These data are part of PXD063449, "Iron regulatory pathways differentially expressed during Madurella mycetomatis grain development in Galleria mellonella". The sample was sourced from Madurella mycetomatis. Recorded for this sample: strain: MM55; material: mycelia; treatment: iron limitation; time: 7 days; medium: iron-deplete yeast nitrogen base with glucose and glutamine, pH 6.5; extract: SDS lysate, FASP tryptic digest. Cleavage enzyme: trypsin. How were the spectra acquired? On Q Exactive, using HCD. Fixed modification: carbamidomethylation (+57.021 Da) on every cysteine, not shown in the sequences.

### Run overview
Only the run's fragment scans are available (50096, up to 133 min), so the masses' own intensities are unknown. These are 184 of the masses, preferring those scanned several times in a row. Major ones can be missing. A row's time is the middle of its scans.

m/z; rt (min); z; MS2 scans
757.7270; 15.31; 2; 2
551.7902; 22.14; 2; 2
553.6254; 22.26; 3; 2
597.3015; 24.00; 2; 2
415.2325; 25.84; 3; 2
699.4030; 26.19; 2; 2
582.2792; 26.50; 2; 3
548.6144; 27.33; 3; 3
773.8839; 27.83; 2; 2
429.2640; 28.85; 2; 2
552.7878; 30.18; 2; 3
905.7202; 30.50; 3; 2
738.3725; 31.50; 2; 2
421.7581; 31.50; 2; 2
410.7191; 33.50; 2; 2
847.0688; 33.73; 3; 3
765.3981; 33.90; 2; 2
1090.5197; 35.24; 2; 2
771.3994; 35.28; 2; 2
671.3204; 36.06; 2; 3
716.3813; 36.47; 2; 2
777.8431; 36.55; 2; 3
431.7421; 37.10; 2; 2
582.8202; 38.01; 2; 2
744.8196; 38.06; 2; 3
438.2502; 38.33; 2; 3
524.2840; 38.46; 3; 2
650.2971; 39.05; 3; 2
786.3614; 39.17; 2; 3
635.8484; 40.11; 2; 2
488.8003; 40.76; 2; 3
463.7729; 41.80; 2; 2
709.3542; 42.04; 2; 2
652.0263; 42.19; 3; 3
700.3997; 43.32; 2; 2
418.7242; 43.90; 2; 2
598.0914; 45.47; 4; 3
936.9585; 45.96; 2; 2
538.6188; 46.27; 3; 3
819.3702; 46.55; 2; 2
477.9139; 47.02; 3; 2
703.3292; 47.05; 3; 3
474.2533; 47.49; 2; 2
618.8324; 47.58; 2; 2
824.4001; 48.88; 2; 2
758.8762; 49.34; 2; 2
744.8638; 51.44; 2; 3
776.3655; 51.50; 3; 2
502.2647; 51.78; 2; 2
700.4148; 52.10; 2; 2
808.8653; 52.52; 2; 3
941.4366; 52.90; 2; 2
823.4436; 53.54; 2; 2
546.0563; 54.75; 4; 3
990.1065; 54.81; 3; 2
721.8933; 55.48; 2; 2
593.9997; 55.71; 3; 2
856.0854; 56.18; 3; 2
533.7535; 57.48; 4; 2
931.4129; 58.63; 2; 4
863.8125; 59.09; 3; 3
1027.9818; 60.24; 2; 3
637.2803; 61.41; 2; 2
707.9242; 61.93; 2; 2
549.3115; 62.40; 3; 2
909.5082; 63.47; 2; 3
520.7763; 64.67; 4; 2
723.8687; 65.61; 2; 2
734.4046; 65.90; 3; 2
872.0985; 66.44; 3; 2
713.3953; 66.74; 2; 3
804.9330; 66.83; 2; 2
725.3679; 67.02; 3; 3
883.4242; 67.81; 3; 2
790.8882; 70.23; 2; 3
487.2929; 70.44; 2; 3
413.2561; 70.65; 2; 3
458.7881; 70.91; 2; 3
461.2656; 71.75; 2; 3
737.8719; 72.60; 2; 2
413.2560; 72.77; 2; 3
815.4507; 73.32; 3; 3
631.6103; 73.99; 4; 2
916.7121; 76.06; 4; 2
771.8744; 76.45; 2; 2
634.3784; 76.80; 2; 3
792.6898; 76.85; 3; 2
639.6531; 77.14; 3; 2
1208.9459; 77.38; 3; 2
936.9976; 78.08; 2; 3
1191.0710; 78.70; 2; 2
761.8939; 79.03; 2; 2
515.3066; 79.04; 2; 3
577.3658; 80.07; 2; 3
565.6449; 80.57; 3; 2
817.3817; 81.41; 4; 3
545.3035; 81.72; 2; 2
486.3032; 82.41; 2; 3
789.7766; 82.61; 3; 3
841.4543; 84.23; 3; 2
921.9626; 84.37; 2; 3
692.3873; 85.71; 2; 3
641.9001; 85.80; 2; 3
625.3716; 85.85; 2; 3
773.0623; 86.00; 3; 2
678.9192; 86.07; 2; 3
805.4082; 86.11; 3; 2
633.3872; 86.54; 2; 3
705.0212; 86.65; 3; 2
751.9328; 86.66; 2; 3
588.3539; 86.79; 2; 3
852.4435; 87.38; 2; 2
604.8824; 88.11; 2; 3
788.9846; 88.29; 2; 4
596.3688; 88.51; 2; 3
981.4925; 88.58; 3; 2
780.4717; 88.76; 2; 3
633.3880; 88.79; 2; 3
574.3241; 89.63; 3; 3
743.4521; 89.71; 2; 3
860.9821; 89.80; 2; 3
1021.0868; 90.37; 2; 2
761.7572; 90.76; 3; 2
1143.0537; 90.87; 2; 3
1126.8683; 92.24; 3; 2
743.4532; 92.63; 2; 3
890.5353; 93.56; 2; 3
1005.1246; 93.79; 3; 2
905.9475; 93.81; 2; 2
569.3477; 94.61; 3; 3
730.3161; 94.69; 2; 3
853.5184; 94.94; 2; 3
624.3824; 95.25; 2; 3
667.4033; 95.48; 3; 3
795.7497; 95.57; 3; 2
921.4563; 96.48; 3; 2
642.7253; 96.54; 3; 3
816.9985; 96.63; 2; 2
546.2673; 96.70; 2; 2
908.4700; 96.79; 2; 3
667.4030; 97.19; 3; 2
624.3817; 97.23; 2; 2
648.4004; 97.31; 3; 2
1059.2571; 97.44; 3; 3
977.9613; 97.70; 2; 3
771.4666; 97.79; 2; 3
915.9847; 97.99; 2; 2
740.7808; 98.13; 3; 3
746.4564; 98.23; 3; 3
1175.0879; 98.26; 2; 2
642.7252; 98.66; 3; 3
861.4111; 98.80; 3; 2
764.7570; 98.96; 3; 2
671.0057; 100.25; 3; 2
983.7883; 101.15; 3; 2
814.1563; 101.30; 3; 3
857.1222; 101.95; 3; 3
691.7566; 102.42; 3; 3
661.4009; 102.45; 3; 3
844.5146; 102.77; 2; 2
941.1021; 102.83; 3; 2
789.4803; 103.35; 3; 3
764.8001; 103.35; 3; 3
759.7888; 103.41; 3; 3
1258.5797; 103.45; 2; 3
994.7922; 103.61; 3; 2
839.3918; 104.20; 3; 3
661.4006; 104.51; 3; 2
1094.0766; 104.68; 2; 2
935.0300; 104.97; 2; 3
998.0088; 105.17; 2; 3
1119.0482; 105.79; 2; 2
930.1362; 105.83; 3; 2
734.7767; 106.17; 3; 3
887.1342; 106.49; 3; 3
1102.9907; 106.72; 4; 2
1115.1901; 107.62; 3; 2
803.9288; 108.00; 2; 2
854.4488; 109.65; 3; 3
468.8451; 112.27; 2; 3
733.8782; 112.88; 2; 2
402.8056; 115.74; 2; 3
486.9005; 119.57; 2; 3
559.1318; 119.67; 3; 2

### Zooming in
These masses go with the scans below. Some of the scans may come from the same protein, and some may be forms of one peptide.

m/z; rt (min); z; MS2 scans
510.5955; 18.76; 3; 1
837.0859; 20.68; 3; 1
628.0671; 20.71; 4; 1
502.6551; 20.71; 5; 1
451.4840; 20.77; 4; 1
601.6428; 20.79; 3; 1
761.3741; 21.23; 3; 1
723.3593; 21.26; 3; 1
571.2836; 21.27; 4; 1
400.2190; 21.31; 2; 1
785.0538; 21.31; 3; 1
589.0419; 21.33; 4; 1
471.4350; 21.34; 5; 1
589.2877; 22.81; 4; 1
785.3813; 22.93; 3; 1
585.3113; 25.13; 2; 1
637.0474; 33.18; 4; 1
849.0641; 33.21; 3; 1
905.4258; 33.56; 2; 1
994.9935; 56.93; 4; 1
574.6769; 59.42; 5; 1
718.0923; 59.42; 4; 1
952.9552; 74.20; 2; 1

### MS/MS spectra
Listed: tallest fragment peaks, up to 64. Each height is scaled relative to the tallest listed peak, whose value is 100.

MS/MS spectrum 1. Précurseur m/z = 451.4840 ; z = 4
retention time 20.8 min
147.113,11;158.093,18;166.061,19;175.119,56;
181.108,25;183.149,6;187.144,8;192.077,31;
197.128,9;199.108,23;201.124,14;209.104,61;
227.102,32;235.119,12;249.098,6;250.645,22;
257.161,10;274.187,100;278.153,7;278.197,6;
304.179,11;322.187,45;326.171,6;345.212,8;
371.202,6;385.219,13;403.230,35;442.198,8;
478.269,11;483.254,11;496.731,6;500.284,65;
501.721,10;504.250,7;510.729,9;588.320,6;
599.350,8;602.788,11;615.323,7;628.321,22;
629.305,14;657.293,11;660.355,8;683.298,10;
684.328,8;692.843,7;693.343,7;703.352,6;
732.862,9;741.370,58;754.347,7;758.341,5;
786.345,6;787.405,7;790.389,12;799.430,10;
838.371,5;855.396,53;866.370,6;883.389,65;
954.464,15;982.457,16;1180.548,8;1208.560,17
Fragment annotation:
175.119: y1 +R
274.187: y2 +V
403.230: y3 +E
500.284: y4 +P
250.645: y4++
599.350: y5 +V
799.430: y7 +AE
478.269: y8++ +R
628.321: y11++ +GQD
692.843: y12++ +E
741.370: y13++ +P
322.187: b3 +IAH
602.788: b11++
158.093: y1-NH3
257.161: y2-NH3
385.219: y3-H2O
483.254: y4-NH3
684.328: y12-NH3++
732.862: y13-NH3++
304.179: b3-H2O
181.108: AH-CO internal
197.128: VP internal
199.108: PE-CO internal
209.104: AH internal
227.102: PE internal
235.119: HP internal
326.171: EVP internal
693.343: y12++ isotope
Candidate sequences:
1. IAHPEGQDRAEVPEVR 0.99

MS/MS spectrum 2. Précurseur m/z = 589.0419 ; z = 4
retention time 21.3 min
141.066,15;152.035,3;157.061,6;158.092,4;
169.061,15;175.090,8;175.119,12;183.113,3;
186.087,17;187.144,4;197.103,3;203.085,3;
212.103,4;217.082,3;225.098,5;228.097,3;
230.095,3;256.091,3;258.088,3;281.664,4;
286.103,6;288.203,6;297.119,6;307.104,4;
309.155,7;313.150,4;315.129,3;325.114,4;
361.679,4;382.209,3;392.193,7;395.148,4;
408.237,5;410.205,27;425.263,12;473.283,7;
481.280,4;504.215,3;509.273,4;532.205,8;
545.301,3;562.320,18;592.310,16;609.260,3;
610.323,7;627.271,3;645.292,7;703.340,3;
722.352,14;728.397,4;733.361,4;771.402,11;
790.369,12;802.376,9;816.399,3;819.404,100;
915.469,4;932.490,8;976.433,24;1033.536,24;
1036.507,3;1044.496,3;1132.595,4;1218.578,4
Fragment annotation:
175.119: y1 +R
288.203: y2 +I
425.263: y3 +H
562.320: y4 +H
281.664: y4++
722.352: y5 +C
361.679: y5++
819.404: y6 +P
410.205: y6++
932.490: y7 +I
1033.536: y8 +T
1132.595: y9 +V
771.402: y13++
186.087: b2 +AN
816.399: b16++
408.237: y3-NH3
802.376: y6-NH3
915.469: y7-NH3
169.061: b2-NH3
256.091: b3-NH3
158.092: a2
197.103: SH-CO internal
212.103: PN internal
217.082: SE internal
225.098: SH internal
230.095: PC-CO internal
258.088: PC internal
309.155: PPN internal
313.150: PNT internal
395.148: PCH internal
509.273: PPNTV internal
532.205: PCHH internal
610.323: PPNTVT internal
645.292: PCHHI internal
Candidate sequences:
1. ANSSEVSHPPNTVTIPCHHIR 0.99

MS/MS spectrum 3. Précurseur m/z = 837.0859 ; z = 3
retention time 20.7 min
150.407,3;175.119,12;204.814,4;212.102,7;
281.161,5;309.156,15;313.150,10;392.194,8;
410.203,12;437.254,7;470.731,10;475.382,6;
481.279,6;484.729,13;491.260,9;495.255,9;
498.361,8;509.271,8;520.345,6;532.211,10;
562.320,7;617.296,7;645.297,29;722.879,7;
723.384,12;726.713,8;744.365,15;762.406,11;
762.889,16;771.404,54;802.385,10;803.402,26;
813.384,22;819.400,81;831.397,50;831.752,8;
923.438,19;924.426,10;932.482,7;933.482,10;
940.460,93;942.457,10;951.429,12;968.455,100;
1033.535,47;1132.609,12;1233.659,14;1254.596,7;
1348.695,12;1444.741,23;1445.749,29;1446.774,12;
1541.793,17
Relative to scan 2, this peptide measures about 156.10 Da heavier. The peaks in common include that scan's y1, y4, y6, y6++, y7, y8, y9 and y13++.
Fragment annotation:
175.119: y1 +R
562.320: y4 +HHI
819.400: y6 +PC
410.203: y6++
932.482: y7 +I
1033.535: y8 +T
1132.609: y9 +V
1233.659: y10 +T
1444.741: y12 +PN
722.879: y12++
1541.793: y13 +P
771.404: y13++
645.297: b6
744.365: b7 +V
831.397: b8 +S
968.455: b9 +H
484.729: b9++
802.385: y6-NH3
762.406: y13-H2O++
762.889: y13-NH3++
813.384: b8-H2O
951.429: b9-NH3
617.296: a6
803.402: a8
940.460: a9
212.102: PN internal
309.156: PPN internal
313.150: PNT internal
509.271: PPNTV internal
532.211: PCHH internal
723.384: y12++ isotope
1445.749: y12 isotope
Candidate sequences:
1. RANSSEVSHPPNTVTIPCHHIR 0.99

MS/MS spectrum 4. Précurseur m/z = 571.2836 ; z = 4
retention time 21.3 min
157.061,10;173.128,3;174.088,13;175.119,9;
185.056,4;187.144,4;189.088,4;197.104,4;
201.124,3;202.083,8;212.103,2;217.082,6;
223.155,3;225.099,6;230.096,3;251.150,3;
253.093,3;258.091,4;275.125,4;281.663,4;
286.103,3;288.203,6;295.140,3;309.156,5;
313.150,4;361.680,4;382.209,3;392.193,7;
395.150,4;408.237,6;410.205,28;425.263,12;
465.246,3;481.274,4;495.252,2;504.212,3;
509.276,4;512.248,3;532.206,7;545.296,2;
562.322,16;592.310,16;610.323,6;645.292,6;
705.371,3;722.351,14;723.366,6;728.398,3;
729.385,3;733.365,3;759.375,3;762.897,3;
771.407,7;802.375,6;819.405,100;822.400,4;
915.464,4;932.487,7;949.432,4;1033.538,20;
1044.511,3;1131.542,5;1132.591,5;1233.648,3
Relative to scan 2, the neutral mass is about 71.03 Da lighter. Recurring here: scan 2's y4++, y5, y5++, y6, y6++, y7, y8 and y13++.
Fragment annotation:
175.119: y1 +R
288.203: y2 +I
425.263: y3 +H
562.322: y4 +H
281.663: y4++
722.351: y5 +C
361.680: y5++
819.405: y6 +P
410.205: y6++
932.487: y7 +I
1033.538: y8 +T
1233.648: y10 +TV
771.407: y13++ +PPN
723.366: y19+++
202.083: b2 +NS
408.237: y3-NH3
545.296: y4-NH3
802.375: y6-NH3
915.464: y7-NH3
762.897: y13-NH3++
185.056: b2-NH3
174.088: a2
173.128: TV-CO internal
189.088: SE-CO internal
197.104: SH-CO internal
201.124: TV internal
212.103: PN internal
217.082: SE internal
223.155: HI-CO internal
225.099: SH internal
230.096: PC-CO internal
251.150: HI internal
258.091: PC internal
275.125: HH internal
295.140: PNT-H2O internal
309.156: PPN internal
313.150: PNT internal
395.150: PCH internal
509.276: PPNTV internal
532.206: PCHH internal
610.323: PPNTVT internal
645.292: PCHHI internal
Candidate sequences:
1. NSSEVSHPPNTVTIPCHHIR 0.99

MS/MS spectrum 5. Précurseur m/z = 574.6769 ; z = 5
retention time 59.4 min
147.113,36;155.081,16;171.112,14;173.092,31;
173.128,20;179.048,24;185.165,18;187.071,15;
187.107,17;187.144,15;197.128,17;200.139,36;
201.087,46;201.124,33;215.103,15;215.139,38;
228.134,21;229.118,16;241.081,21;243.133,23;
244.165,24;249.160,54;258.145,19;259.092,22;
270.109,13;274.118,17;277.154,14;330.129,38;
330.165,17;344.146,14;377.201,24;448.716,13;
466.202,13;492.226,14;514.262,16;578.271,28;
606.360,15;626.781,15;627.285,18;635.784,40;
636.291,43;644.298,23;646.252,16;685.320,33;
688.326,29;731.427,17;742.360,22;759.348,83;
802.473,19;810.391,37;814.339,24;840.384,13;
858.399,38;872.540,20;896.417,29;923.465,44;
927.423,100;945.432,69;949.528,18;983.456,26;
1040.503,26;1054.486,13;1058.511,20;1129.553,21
Fragment annotation:
147.113: y1 +K
377.201: y3 +TE
514.262: y4 +H
688.326: y6 +SS
896.417: y8 +HA
448.716: y8++
983.456: y9 +S
492.226: y9++
1054.486: y10 +A
578.271: y11++ +T
635.784: y12++ +D
685.320: y13++ +V
215.139: b2 +LT
644.298: b5 +YHE
858.399: b7 +DV
945.432: b8 +S
1058.511: b9 +I
1129.553: b10 +A
258.145: y2-H2O
626.781: y12-H2O++
197.128: b2-H2O
840.384: b7-H2O
927.423: b8-H2O
1040.503: b9-H2O
187.144: a2
155.081: TA-H2O internal
173.092: TA internal
173.128: SI-CO internal
187.107: VS internal
201.087: AE internal
201.124: SI internal
215.103: DV internal
241.081: EE-H2O internal
243.133: EI internal
259.092: EE internal
330.129: AEE internal
344.146: EDV internal
627.285: y12-H2O++ isotope
636.291: y12++ isotope
Candidate sequences:
1. LTYHEDVSIAEEIVDTASHASSHTEK 0.99

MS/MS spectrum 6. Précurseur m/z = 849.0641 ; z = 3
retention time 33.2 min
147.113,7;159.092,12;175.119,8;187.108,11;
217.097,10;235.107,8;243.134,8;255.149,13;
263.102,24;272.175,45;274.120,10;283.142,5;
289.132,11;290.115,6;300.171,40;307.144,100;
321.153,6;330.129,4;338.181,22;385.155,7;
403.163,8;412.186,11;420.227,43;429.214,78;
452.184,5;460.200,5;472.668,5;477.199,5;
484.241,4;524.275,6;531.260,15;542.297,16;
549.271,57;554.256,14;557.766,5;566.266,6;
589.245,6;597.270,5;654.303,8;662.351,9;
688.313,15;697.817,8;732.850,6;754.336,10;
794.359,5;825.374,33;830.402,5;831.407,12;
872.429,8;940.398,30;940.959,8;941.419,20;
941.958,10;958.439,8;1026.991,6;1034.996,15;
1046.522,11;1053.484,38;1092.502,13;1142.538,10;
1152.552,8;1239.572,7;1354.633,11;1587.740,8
Fragment annotation:
175.119: y1 +R
338.181: y2 +Y
554.256: y4 +SE
754.336: y6 +AE
825.374: y7 +A
940.398: y8 +D
1053.484: y9 +I
1152.552: y10 +V
1239.572: y11 +S
1587.740: y14 +PHN
872.429: y15++ +R
940.959: y16++ +H
1034.996: y18++ +ST
1092.502: y19++ +D
263.102: b2 +FD
477.199: b4 +VD
958.439: b8
321.153: y2-NH3
941.419: b8-NH3
688.313: b12-H2O++
235.107: a2
330.129: DVD internal
Candidate sequences:
1. FDVDSTHRPHNSVIDAAESEYR 0.99

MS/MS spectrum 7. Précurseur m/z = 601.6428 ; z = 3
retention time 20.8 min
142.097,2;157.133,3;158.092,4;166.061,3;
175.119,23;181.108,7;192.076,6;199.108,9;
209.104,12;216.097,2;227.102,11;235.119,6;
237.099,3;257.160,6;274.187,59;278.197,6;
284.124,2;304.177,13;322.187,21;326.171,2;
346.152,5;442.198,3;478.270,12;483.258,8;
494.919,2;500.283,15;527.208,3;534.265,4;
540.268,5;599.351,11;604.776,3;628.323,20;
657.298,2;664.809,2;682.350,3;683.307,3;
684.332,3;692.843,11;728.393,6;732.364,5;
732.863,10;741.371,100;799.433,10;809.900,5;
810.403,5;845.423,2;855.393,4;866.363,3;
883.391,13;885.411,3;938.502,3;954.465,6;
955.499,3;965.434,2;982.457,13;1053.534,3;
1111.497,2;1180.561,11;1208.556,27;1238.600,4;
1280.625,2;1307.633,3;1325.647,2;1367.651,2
Same neutral mass as scan 1, in a different charge state and at about the same time. Recurring here: scan 1's y2, y4, y5, y7, y8++, y11++, y12++ and y13++.
Fragment annotation:
175.119: y1 +R
274.187: y2 +V
500.283: y4 +PE
599.351: y5 +V
728.393: y6 +E
799.433: y7 +A
478.270: y8++ +R
628.323: y11++ +GQD
692.843: y12++ +E
741.371: y13++ +P
809.900: y14++ +H
540.268: y14+++
845.423: y15++ +A
322.187: b3 +IAH
158.092: y1-NH3
257.160: y2-NH3
483.258: y4-NH3
938.502: y8-NH3
1053.534: y9-NH3
1367.651: y12-NH3
684.332: y12-NH3++
732.364: y13-H2O++
732.863: y13-NH3++
304.177: b3-H2O
157.133: a2
181.108: AH-CO internal
199.108: PE-CO internal
209.104: AH internal
227.102: PE internal
235.119: HP internal
284.124: PEG internal
326.171: EVP internal
527.208: PEGQD internal
683.307: PEGQDR internal
810.403: y14++ isotope
Candidate sequences:
1. IAHPEGQDRAEVPEVR 0.99

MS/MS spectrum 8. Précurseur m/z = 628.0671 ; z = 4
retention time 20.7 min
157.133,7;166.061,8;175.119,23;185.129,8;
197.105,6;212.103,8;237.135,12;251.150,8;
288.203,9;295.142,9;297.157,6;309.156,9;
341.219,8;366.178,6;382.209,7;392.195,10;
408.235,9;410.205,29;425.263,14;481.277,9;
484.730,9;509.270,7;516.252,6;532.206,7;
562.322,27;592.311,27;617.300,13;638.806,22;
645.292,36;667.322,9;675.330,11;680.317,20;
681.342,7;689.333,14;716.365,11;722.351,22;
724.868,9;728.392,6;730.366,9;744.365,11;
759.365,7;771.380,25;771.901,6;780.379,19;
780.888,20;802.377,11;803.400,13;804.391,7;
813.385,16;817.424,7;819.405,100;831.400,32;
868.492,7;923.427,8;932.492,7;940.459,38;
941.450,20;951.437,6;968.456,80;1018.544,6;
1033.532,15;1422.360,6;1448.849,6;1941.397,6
Same neutral mass as scan 3, in a different charge state and at about the same time. Recurring here: scan 3's b9, b9++, y1, y4, y6, y6++, y7 and y8.
Fragment annotation:
175.119: y1 +R
288.203: y2 +I
425.263: y3 +H
562.322: y4 +H
722.351: y5 +C
819.405: y6 +P
410.205: y6++
932.492: y7 +I
1033.532: y8 +T
516.252: b5
645.292: b6 +E
744.365: b7 +V
831.400: b8 +S
968.456: b9 +H
484.730: b9++
638.806: b12++ +PPN
689.333: b13++ +T
408.235: y3-NH3
802.377: y6-NH3
813.385: b8-H2O
951.437: b9-NH3
680.317: b13-H2O++
780.379: b15-H2O++
617.300: a6
716.365: a7
803.400: a8
940.459: a9
212.103: PN internal
251.150: HI internal
309.156: PPN internal
509.270: PPNTV internal
532.206: PCHH internal
780.888: b15-H2O++ isotope
Candidate sequences:
1. RANSSEVSHPPNTVTIPCHHIR 0.99

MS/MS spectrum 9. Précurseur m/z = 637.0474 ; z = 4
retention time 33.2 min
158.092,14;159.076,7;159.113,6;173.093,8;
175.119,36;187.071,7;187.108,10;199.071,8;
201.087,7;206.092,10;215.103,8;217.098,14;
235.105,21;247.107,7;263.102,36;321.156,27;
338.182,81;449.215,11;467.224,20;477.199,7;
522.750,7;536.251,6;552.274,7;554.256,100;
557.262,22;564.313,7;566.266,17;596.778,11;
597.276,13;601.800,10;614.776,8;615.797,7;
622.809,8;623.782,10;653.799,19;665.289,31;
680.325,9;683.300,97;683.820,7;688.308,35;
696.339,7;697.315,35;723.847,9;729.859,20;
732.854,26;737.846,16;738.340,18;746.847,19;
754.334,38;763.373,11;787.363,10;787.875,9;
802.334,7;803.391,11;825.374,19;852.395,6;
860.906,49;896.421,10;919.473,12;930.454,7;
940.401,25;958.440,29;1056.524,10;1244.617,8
Same neutral mass as scan 6, in a different charge state and at about the same time. Recurring here: scan 6's b4, b8, y1, y2, y4, y6, y7 and y8.
Fragment annotation:
175.119: y1 +R
338.182: y2 +Y
467.224: y3 +E
554.256: y4 +S
683.300: y5 +E
754.334: y6 +A
825.374: y7 +A
940.401: y8 +D
263.102: b2 +FD
477.199: b4 +VD
802.334: b7 +STH
958.440: b8 +R
596.778: b10++ +PH
653.799: b11++ +N
697.315: b12++ +S
746.847: b13++ +V
803.391: b14++ +I
860.906: b15++ +D
896.421: b16++ +A
158.092: y1-NH3
321.156: y2-NH3
449.215: y3-H2O
536.251: y4-H2O
688.308: b12-H2O++
737.846: b13-H2O++
738.340: b13-NH3++
852.395: b15-NH3++
235.105: a2
159.076: DA-CO internal
159.113: SV-CO internal
173.093: AE-CO internal
187.071: DA internal
187.108: SV internal
201.087: AE internal
215.103: DV internal
597.276: b10++ isotope
Candidate sequences:
1. FDVDSTHRPHNSVIDAAESEYR 0.99

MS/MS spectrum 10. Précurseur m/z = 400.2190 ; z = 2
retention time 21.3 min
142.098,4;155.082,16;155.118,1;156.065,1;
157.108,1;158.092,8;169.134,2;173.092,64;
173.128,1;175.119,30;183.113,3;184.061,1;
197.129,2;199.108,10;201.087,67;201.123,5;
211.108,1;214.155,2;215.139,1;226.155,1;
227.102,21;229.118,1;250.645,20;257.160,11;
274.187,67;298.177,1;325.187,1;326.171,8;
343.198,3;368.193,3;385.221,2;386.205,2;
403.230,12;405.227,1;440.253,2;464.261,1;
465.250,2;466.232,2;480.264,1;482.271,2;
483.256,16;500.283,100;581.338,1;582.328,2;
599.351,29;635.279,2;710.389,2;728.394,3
Against scan 7, the neutral mass is about 1003.48 Da lighter. The peaks in common include scan 7's y1, y2, y4, y5 and y6.
Fragment annotation:
175.119: y1 +R
274.187: y2 +V
403.230: y3 +E
500.283: y4 +P
250.645: y4++
599.351: y5 +V
728.394: y6 +E
201.087: b2 +AE
157.108: y1-H2O
158.092: y1-NH3
257.160: y2-NH3
385.221: y3-H2O
386.205: y3-NH3
482.271: y4-H2O
483.256: y4-NH3
581.338: y5-H2O
582.328: y5-NH3
710.389: y6-H2O
173.092: a2
169.134: VP-CO internal
197.129: VP internal
199.108: PE-CO internal
201.123: EV-CO internal
211.108: EV-H2O internal
227.102: PE internal
229.118: EV internal
326.171: EVP internal
Candidate sequences:
1. AEVPEVR 0.99

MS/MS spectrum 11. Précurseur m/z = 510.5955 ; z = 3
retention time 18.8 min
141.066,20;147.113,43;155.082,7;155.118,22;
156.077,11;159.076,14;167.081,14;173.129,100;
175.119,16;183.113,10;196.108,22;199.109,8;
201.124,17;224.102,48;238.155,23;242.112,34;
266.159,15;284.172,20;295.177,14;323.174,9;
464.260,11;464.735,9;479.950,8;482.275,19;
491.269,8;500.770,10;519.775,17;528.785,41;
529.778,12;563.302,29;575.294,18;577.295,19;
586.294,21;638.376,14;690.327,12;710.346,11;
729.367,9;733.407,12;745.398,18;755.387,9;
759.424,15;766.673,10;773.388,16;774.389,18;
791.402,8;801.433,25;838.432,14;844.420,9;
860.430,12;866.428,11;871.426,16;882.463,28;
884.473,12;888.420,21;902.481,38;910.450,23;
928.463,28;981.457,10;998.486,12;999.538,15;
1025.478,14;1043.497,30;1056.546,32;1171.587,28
Fragment annotation:
147.113: y1 +K
284.172: y2 +H
482.275: y4 +PT
638.376: y5 +R
801.433: y6 +Y
902.481: y7 +T
999.538: y8 +P
1056.546: y9 +G
528.785: y9++
1171.587: y10 +D
586.294: y10++
159.076: b2 +GT
266.159: y2-H2O
464.260: y4-H2O
884.473: y7-H2O
491.269: y8-H2O++
519.775: y9-H2O++
577.295: y10-H2O++
141.066: b2-H2O
242.112: b3-H2O
Candidate sequences:
1. GTTVDGPTYRPTHK 0.99

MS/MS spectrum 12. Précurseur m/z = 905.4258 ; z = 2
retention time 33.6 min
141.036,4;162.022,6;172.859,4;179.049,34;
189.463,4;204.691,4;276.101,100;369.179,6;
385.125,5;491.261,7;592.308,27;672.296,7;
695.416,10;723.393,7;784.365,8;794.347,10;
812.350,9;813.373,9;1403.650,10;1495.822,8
Fragment annotation:
179.049: y1 +C
276.101: y2 +P
812.350: b8
794.347: b8-H2O
1403.650: b14-H2O
Candidate sequences:
1. ANSSEVSHPPNTVTIPC 0.60

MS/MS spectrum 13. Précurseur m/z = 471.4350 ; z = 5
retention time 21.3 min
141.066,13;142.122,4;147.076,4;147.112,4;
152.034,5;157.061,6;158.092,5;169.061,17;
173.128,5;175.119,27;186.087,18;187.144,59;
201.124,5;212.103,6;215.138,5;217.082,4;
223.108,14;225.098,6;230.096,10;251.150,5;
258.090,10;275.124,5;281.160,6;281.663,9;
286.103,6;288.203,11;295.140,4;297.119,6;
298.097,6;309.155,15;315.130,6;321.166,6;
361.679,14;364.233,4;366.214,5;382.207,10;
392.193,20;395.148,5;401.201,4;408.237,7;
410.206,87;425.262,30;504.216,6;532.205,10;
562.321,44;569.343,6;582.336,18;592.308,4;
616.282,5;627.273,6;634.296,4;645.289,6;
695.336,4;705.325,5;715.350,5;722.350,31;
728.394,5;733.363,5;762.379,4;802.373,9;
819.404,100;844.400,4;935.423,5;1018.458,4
The same neutral mass as scan 2, in a different charge state and at about the same time. Recurring here: that scan's y2, y3, y4, y4++, y5, y5++, y6 and y6++.
Fragment annotation:
175.119: y1 +R
288.203: y2 +I
425.262: y3 +H
562.321: y4 +H
281.663: y4++
722.350: y5 +C
361.679: y5++
819.404: y6 +P
410.206: y6++
186.087: b2 +AN
408.237: y3-NH3
705.325: y5-NH3
802.373: y6-NH3
169.061: b2-NH3
158.092: a2
173.128: TV-CO internal
187.144: TI-CO internal
201.124: TV internal
212.103: PN internal
215.138: TI internal
217.082: SE internal
225.098: SH internal
230.096: PC-CO internal
251.150: HI internal
258.090: PC internal
275.124: HH internal
298.097: CH internal
309.155: PPN internal
395.148: PCH internal
532.205: PCHH internal
645.289: PCHHI internal
Candidate sequences:
1. ANSSEVSHPPNTVTIPCHHIR 0.90

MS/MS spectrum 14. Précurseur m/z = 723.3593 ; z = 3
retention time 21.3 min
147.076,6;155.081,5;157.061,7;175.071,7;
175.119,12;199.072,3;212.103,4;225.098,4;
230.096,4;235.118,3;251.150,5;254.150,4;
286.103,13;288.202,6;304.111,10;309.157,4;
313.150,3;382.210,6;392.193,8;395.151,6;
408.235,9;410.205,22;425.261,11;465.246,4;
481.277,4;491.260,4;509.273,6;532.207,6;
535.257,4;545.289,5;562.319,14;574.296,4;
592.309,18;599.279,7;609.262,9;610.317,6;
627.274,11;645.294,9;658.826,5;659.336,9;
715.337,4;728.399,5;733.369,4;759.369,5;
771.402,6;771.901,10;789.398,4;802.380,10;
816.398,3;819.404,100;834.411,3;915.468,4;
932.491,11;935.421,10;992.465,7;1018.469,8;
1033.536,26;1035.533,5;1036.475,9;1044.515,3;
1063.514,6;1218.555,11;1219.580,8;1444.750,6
Relative to scan 4, this peptide measures about 114.05 Da lighter. Recurring here: that scan's y2, y3, y4, y6, y6++, y7, y8 and y13++.
Fragment annotation:
175.119: y1 +R
288.202: y2 +I
425.261: y3 +H
562.319: y4 +H
819.404: y6 +PC
410.205: y6++
932.491: y7 +I
1033.536: y8 +T
1444.750: y12
771.402: y13++ +P
175.071: b2 +SS
304.111: b3 +E
627.274: b6 +VSH
935.421: b9 +PPN
1036.475: b10 +T
408.235: y3-NH3
545.289: y4-NH3
802.380: y6-NH3
915.468: y7-NH3
157.061: b2-H2O
286.103: b3-H2O
609.262: b6-H2O
1018.469: b10-H2O
147.076: a2
599.279: a6
212.103: PN internal
225.098: SH internal
235.118: HP internal
251.150: HI internal
309.157: PPN internal
313.150: PNT internal
395.151: PCH internal
509.273: PPNTV internal
532.207: PCHH internal
610.317: PPNTVT internal
645.294: PCHHI internal
771.901: y13++ isotope
Candidate sequences:
1. SSEVSHPPNTVTIPCHHIR 0.99

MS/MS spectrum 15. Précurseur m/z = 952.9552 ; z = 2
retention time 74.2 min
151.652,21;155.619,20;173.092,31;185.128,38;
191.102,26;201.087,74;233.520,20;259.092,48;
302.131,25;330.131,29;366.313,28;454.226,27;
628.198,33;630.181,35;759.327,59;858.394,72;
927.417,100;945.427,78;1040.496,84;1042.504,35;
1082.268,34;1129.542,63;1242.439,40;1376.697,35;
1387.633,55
Against scan 5, the neutral mass is about 964.45 Da lighter. Shared peaks include that scan's b7, b8 and b10.
Fragment annotation:
191.102: y2 +TA
759.327: b6
858.394: b7 +V
945.427: b8 +S
1129.542: b10 +IA
1387.633: b12 +EE
173.092: y2-H2O
927.417: b8-H2O
1040.496: b9-H2O
185.128: IA internal
201.087: AE internal
259.092: EE internal
302.131: DVS internal
Candidate sequences:
1. LTYHEDVSIAEEIVDTA 0.90

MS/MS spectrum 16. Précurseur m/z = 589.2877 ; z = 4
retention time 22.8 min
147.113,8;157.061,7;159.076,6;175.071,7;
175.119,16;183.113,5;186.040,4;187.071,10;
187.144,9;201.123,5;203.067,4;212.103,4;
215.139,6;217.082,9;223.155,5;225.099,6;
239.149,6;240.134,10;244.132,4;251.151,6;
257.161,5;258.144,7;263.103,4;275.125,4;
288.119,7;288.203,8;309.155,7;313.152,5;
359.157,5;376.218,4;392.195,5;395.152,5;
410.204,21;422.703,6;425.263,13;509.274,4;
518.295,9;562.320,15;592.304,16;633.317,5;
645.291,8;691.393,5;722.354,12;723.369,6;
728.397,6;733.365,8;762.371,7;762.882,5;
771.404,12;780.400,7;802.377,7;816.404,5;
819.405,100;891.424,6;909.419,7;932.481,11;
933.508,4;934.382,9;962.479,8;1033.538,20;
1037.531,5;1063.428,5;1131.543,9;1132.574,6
Against scan 13, the neutral mass is about 0.98 Da heavier. Recurring here: that scan's y1, y2, y3, y4, y5, y6 and y6++. Moved by the same mass: scan 13's b2 to 187.071.
Fragment annotation:
175.119: y1 +R
288.203: y2 +I
425.263: y3 +H
562.320: y4 +H
722.354: y5 +C
819.405: y6 +P
410.204: y6++
932.481: y7 +I
1033.538: y8 +T
771.404: y13++
187.071: b2 +AN(+0.98)
802.377: y6-NH3
159.076: a2
157.061: SS-H2O internal
175.071: SS internal
183.113: TV-H2O internal
187.144: TI-CO internal
201.123: TV internal
203.067: N(+0.98)S internal
212.103: PN internal
215.139: TI internal
217.082: SE internal
223.155: HI-CO internal
225.099: SH internal
251.151: HI internal
275.125: HH internal
309.155: PPN internal
313.152: PNT internal
395.152: PCH internal
509.274: PPNTV internal
645.291: PCHHI internal
Candidate sequences:
1. AN(+0.98)SSEVSHPPNTVTIPCHHIR 0.85

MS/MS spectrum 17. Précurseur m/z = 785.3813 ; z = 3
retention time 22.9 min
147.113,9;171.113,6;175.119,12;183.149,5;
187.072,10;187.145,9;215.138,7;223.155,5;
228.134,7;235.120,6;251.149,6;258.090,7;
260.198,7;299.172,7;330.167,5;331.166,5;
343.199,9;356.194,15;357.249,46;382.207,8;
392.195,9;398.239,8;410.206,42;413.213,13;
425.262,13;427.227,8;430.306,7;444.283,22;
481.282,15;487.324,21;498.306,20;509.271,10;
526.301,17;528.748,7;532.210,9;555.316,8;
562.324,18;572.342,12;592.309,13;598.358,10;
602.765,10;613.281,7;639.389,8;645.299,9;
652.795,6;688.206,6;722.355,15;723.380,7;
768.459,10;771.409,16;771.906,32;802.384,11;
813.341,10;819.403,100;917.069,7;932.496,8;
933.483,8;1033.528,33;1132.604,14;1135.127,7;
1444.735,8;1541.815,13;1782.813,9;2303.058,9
The same neutral mass as scan 16, in a different charge state and at about the same time. Recurring here: scan 16's y3, y4, y5, y6, y6++, y7, y8 and y13++.
Fragment annotation:
175.119: y1 +R
425.262: y3 +HI
562.324: y4 +H
722.355: y5 +C
819.403: y6 +P
410.206: y6++
932.496: y7 +I
1033.528: y8 +T
1132.604: y9 +V
1444.735: y12 +PNT
1541.815: y13 +P
771.409: y13++
187.072: b2 +AN(+0.98)
813.341: b8
802.384: y6-NH3
602.765: b12-H2O++
652.795: b13-NH3++
187.145: TI-CO internal
215.138: TI internal
223.155: HI-CO internal
235.120: HP internal
251.149: HI internal
258.090: PC internal
509.271: PPNTV internal
532.210: PCHH internal
645.299: PCHHI internal
Candidate sequences:
1. AN(+0.98)SSEVSHPPNTVTIPCHHIR 0.90

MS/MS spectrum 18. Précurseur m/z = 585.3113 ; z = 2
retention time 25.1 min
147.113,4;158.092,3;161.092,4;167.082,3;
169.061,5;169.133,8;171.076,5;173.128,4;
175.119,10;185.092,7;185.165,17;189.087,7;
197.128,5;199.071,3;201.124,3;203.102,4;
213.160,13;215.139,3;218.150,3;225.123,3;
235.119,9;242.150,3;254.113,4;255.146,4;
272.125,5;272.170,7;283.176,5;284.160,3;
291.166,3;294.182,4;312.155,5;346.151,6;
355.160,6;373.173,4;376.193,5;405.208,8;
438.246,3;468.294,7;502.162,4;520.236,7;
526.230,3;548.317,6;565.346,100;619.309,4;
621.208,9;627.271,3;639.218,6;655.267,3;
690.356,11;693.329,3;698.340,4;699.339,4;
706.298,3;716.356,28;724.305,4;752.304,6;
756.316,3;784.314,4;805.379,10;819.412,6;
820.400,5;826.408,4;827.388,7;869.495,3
Fragment annotation:
175.119: y1 +R
272.170: y2 +P
468.294: y4 +PV
565.346: y5 +P
283.176: y5++
189.087: b2 +ST
158.092: y1-NH3
255.146: y2-NH3
548.317: y5-NH3
171.076: b2-H2O
272.125: b3-H2O
373.173: b4-H2O
161.092: a2
294.182: PPV internal
312.155: VDP internal
Candidate sequences:
1. STTTVDPPVPR 0.99

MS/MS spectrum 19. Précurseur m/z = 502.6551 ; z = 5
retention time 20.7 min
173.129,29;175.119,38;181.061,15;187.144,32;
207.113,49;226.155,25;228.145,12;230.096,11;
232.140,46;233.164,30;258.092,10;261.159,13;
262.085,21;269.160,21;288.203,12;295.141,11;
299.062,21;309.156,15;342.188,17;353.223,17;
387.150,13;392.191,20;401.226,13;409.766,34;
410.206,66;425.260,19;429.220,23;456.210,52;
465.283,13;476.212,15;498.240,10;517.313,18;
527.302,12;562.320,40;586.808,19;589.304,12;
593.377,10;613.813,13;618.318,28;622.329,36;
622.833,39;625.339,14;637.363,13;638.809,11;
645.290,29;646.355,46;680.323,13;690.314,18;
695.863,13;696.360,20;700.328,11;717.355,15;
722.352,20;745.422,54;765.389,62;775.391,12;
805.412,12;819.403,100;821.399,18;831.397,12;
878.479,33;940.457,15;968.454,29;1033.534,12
The same neutral mass as scan 8, in a different charge state and at about the same time. Shared peaks include that scan's y1, y2, y3, y4, y5, y6, y6++ and y8.
Fragment annotation:
175.119: y1 +R
288.203: y2 +I
425.260: y3 +H
562.320: y4 +H
722.352: y5 +C
819.403: y6 +P
410.206: y6++
1033.534: y8 +TI
589.304: y15+++
622.329: y16+++ +V
228.145: b2 +RA
342.188: b3 +N
429.220: b4 +S
645.290: b6 +SE
831.397: b8 +VS
968.454: b9 +H
638.809: b12++ +PPN
498.240: b5-H2O
476.212: b9-NH3++
680.323: b13-H2O++
401.226: a4
940.457: a9
309.156: PPN internal
Candidate sequences:
1. RANSSEVSHPPNTVTIPCHHIR 0.99

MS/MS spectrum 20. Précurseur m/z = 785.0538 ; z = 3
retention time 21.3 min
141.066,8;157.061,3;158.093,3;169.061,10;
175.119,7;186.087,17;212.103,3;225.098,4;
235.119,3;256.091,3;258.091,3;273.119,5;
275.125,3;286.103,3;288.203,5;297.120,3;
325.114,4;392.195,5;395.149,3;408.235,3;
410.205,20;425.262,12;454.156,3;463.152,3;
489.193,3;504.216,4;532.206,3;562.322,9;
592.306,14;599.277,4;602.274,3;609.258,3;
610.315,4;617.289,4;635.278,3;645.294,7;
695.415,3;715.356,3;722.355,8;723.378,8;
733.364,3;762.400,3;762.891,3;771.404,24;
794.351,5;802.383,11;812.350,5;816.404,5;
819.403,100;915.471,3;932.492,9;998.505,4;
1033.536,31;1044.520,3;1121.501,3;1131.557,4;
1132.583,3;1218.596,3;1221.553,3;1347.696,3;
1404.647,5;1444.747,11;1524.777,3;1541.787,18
Same neutral mass as scan 13, in a different charge state and at about the same time. Recurring here: scan 13's b2, y1, y2, y3, y4, y5, y6 and y6++.
Fragment annotation:
175.119: y1 +R
288.203: y2 +I
425.262: y3 +H
562.322: y4 +H
722.355: y5 +C
819.403: y6 +P
410.205: y6++
932.492: y7 +I
1033.536: y8 +T
1347.696: y11 +NTV
1444.747: y12 +P
1541.787: y13 +P
771.404: y13++
186.087: b2 +AN
273.119: b3 +S
489.193: b5 +SE
812.350: b8 +VSH
1221.553: b12
816.404: b16++
408.235: y3-NH3
802.383: y6-NH3
1524.777: y13-NH3
762.400: y13-H2O++
762.891: y13-NH3++
169.061: b2-NH3
256.091: b3-NH3
602.274: b12-H2O++
1404.647: b14-NH3
158.093: a2
212.103: PN internal
225.098: SH internal
235.119: HP internal
258.091: PC internal
275.125: HH internal
395.149: PCH internal
532.206: PCHH internal
610.315: PPNTVT internal
645.294: PCHHI internal
Candidate sequences:
1. ANSSEVSHPPNTVTIPCHHIR 0.99

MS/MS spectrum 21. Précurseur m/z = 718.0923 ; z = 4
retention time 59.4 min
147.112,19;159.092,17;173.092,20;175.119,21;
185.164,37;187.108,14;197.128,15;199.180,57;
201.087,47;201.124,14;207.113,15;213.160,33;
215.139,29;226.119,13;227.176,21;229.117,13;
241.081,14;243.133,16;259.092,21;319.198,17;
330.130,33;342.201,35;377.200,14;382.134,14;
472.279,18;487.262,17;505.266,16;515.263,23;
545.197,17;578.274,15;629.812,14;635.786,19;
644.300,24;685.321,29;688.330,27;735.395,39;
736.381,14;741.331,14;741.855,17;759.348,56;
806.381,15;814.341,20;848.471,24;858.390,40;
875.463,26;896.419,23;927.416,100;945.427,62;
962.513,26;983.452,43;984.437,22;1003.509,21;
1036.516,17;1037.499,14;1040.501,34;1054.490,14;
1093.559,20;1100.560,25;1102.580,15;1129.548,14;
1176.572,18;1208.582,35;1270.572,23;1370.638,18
Same neutral mass as scan 5, in a different charge state and at about the same time. Recurring here: scan 5's y3, y6, y8, y9, y10, y11++, y12++ and y13++.
Fragment annotation:
147.112: y1 +K
377.200: y3 +TE
688.330: y6 +SSH
896.419: y8 +HA
983.452: y9 +S
1054.490: y10 +A
578.274: y11++ +T
1270.572: y12 +D
635.786: y12++
685.321: y13++ +V
741.855: y14++ +I
806.381: y15++ +E
215.139: b2 +LT
515.263: b4 +YH
644.300: b5 +E
858.390: b7 +DV
945.427: b8 +S
1129.548: b10 +IA
629.812: b11++ +E
197.128: b2-H2O
741.331: b6-H2O
927.416: b8-H2O
1040.501: b9-H2O
487.262: a4
330.130: AEE internal
382.134: HED internal
545.197: YHED internal
Candidate sequences:
1. LTYHEDVSIAEEIVDTASHASSHTEK 0.99
Looks chimeric with: LLDMNLDTSLTAK, charge 2, m/z 717.88; its peaks: b2 227.176, y3 319.198, b3 342.201, y8 848.471, y9 962.513, y10 1093.559, y11 1208.582

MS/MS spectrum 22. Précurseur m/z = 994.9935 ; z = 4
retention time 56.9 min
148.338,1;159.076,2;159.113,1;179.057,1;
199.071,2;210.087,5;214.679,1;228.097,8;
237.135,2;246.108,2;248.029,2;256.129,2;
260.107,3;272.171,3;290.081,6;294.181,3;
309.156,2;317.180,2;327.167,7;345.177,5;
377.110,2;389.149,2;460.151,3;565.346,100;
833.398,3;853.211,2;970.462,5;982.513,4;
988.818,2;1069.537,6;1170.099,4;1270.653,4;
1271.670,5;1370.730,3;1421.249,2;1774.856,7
Fragment annotation:
272.171: y2 +PR
565.346: y5 +PPV
1270.653: y12
1170.099: y21++
159.076: b2 +AS
246.108: b3 +S
345.177: b4 +V
1069.537: y19-NH3++
228.097: b3-H2O
327.167: b4-H2O
317.180: a4
237.135: VH internal
260.107: VC internal
290.081: CE internal
294.181: PPV internal
377.110: CES internal
389.149: VCE internal
Candidate sequences:
1. ASSVVCESTVDGPSFLPSYKEEVHVTSTTTVDPPVPR with an M+2 precursor 0.60

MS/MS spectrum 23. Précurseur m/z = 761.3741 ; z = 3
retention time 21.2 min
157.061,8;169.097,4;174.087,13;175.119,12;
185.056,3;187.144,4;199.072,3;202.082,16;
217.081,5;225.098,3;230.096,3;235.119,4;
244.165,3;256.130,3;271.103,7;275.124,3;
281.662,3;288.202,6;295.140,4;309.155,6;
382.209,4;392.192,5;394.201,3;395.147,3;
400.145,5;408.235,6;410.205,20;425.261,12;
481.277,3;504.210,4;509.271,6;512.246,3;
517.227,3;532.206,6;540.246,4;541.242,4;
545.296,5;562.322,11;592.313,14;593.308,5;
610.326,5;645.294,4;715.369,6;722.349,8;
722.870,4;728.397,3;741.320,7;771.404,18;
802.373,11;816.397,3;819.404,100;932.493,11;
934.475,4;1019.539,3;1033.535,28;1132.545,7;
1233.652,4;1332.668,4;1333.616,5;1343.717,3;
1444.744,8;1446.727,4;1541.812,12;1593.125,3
Same neutral mass as scan 4, in a different charge state and at about the same time. Recurring here: scan 4's y4++, y5, y6, y6++, y7, y8, y10 and y13++.
Fragment annotation:
175.119: y1 +R
288.202: y2 +I
425.261: y3 +H
562.322: y4 +H
281.662: y4++
722.349: y5 +C
819.404: y6 +P
410.205: y6++
932.493: y7 +I
1033.535: y8 +T
1233.652: y10 +TV
1444.744: y12 +PN
722.870: y12++
1541.812: y13 +P
771.404: y13++
202.082: b2 +NS
517.227: b5 +SEV
741.320: b7 +SH
408.235: y3-NH3
545.296: y4-NH3
802.373: y6-NH3
185.056: b2-NH3
271.103: b3-H2O
400.145: b4-H2O
1333.616: b13-NH3
174.087: a2
199.072: SE-H2O internal
217.081: SE internal
225.098: SH internal
235.119: HP internal
275.124: HH internal
309.155: PPN internal
395.147: PCH internal
509.271: PPNTV internal
532.206: PCHH internal
645.294: PCHHI internal
Candidate sequences:
1. NSSEVSHPPNTVTIPCHHIR 0.99

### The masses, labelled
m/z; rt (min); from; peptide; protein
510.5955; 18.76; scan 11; GTTVDGPTYRPTHK; Woronin body major protein (A0A175VPL2)
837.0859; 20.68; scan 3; RANSSEVSHPPNTVTIPCHHIR; Woronin body major protein (A0A175VPL2)
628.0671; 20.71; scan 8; RANSSEVSHPPNTVTIPCHHIR; Woronin body major protein (A0A175VPL2)
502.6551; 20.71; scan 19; RANSSEVSHPPNTVTIPCHHIR; Woronin body major protein (A0A175VPL2)
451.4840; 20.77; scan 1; IAHPEGQDRAEVPEVR; Woronin body major protein (A0A175VPL2)
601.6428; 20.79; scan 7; IAHPEGQDRAEVPEVR; Woronin body major protein (A0A175VPL2)
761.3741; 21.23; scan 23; NSSEVSHPPNTVTIPCHHIR; Woronin body major protein (A0A175VPL2)
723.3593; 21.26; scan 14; SSEVSHPPNTVTIPCHHIR; Woronin body major protein (A0A175VPL2)
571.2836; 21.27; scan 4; NSSEVSHPPNTVTIPCHHIR; Woronin body major protein (A0A175VPL2)
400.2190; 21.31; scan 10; AEVPEVR; Woronin body major protein (A0A175VPL2)
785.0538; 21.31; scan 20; ANSSEVSHPPNTVTIPCHHIR; Woronin body major protein (A0A175VPL2)
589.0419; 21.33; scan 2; ANSSEVSHPPNTVTIPCHHIR; Woronin body major protein (A0A175VPL2)
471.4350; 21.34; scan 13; ANSSEVSHPPNTVTIPCHHIR; Woronin body major protein (A0A175VPL2)
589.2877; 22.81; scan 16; AN(+0.98)SSEVSHPPNTVTIPCHHIR; Woronin body major protein (A0A175VPL2)
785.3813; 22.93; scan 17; AN(+0.98)SSEVSHPPNTVTIPCHHIR; Woronin body major protein (A0A175VPL2)
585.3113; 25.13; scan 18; STTTVDPPVPR; Woronin body major protein (A0A175VPL2)
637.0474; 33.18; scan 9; FDVDSTHRPHNSVIDAAESEYR; Woronin body major protein (A0A175VPL2)
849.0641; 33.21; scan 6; FDVDSTHRPHNSVIDAAESEYR; Woronin body major protein (A0A175VPL2)
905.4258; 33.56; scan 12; ANSSEVSHPPNTVTIPC (uncertain); Woronin body major protein (A0A175VPL2), if the peptide is right
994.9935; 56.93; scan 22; ASSVVCESTVDGPSFLPSYKEEVHVTSTTTVDPPVPR with an M+2 precursor (uncertain); Woronin body major protein (A0A175VPL2), if the peptide is right
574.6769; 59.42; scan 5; LTYHEDVSIAEEIVDTASHASSHTEK; Woronin body major protein (A0A175VPL2)
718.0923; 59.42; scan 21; LTYHEDVSIAEEIVDTASHASSHTEK; Woronin body major protein (A0A175VPL2)
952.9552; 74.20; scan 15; LTYHEDVSIAEEIVDTA; Woronin body major protein (A0A175VPL2)

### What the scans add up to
- Scans 1, 2, 3, 4, 5, 6, 7, 8, 9, 10, 11, 13, 14, 15, 16, 17, 18, 19, 20, 21 and 23: 11 peptides of Woronin body major protein (MMYC01_210420, A0A175VPL2). These scans cover residues 78-99, 114-127, 154-190, 216-231 and 237-258 of its 393 residues. Scans 12 and 22 may belong here too.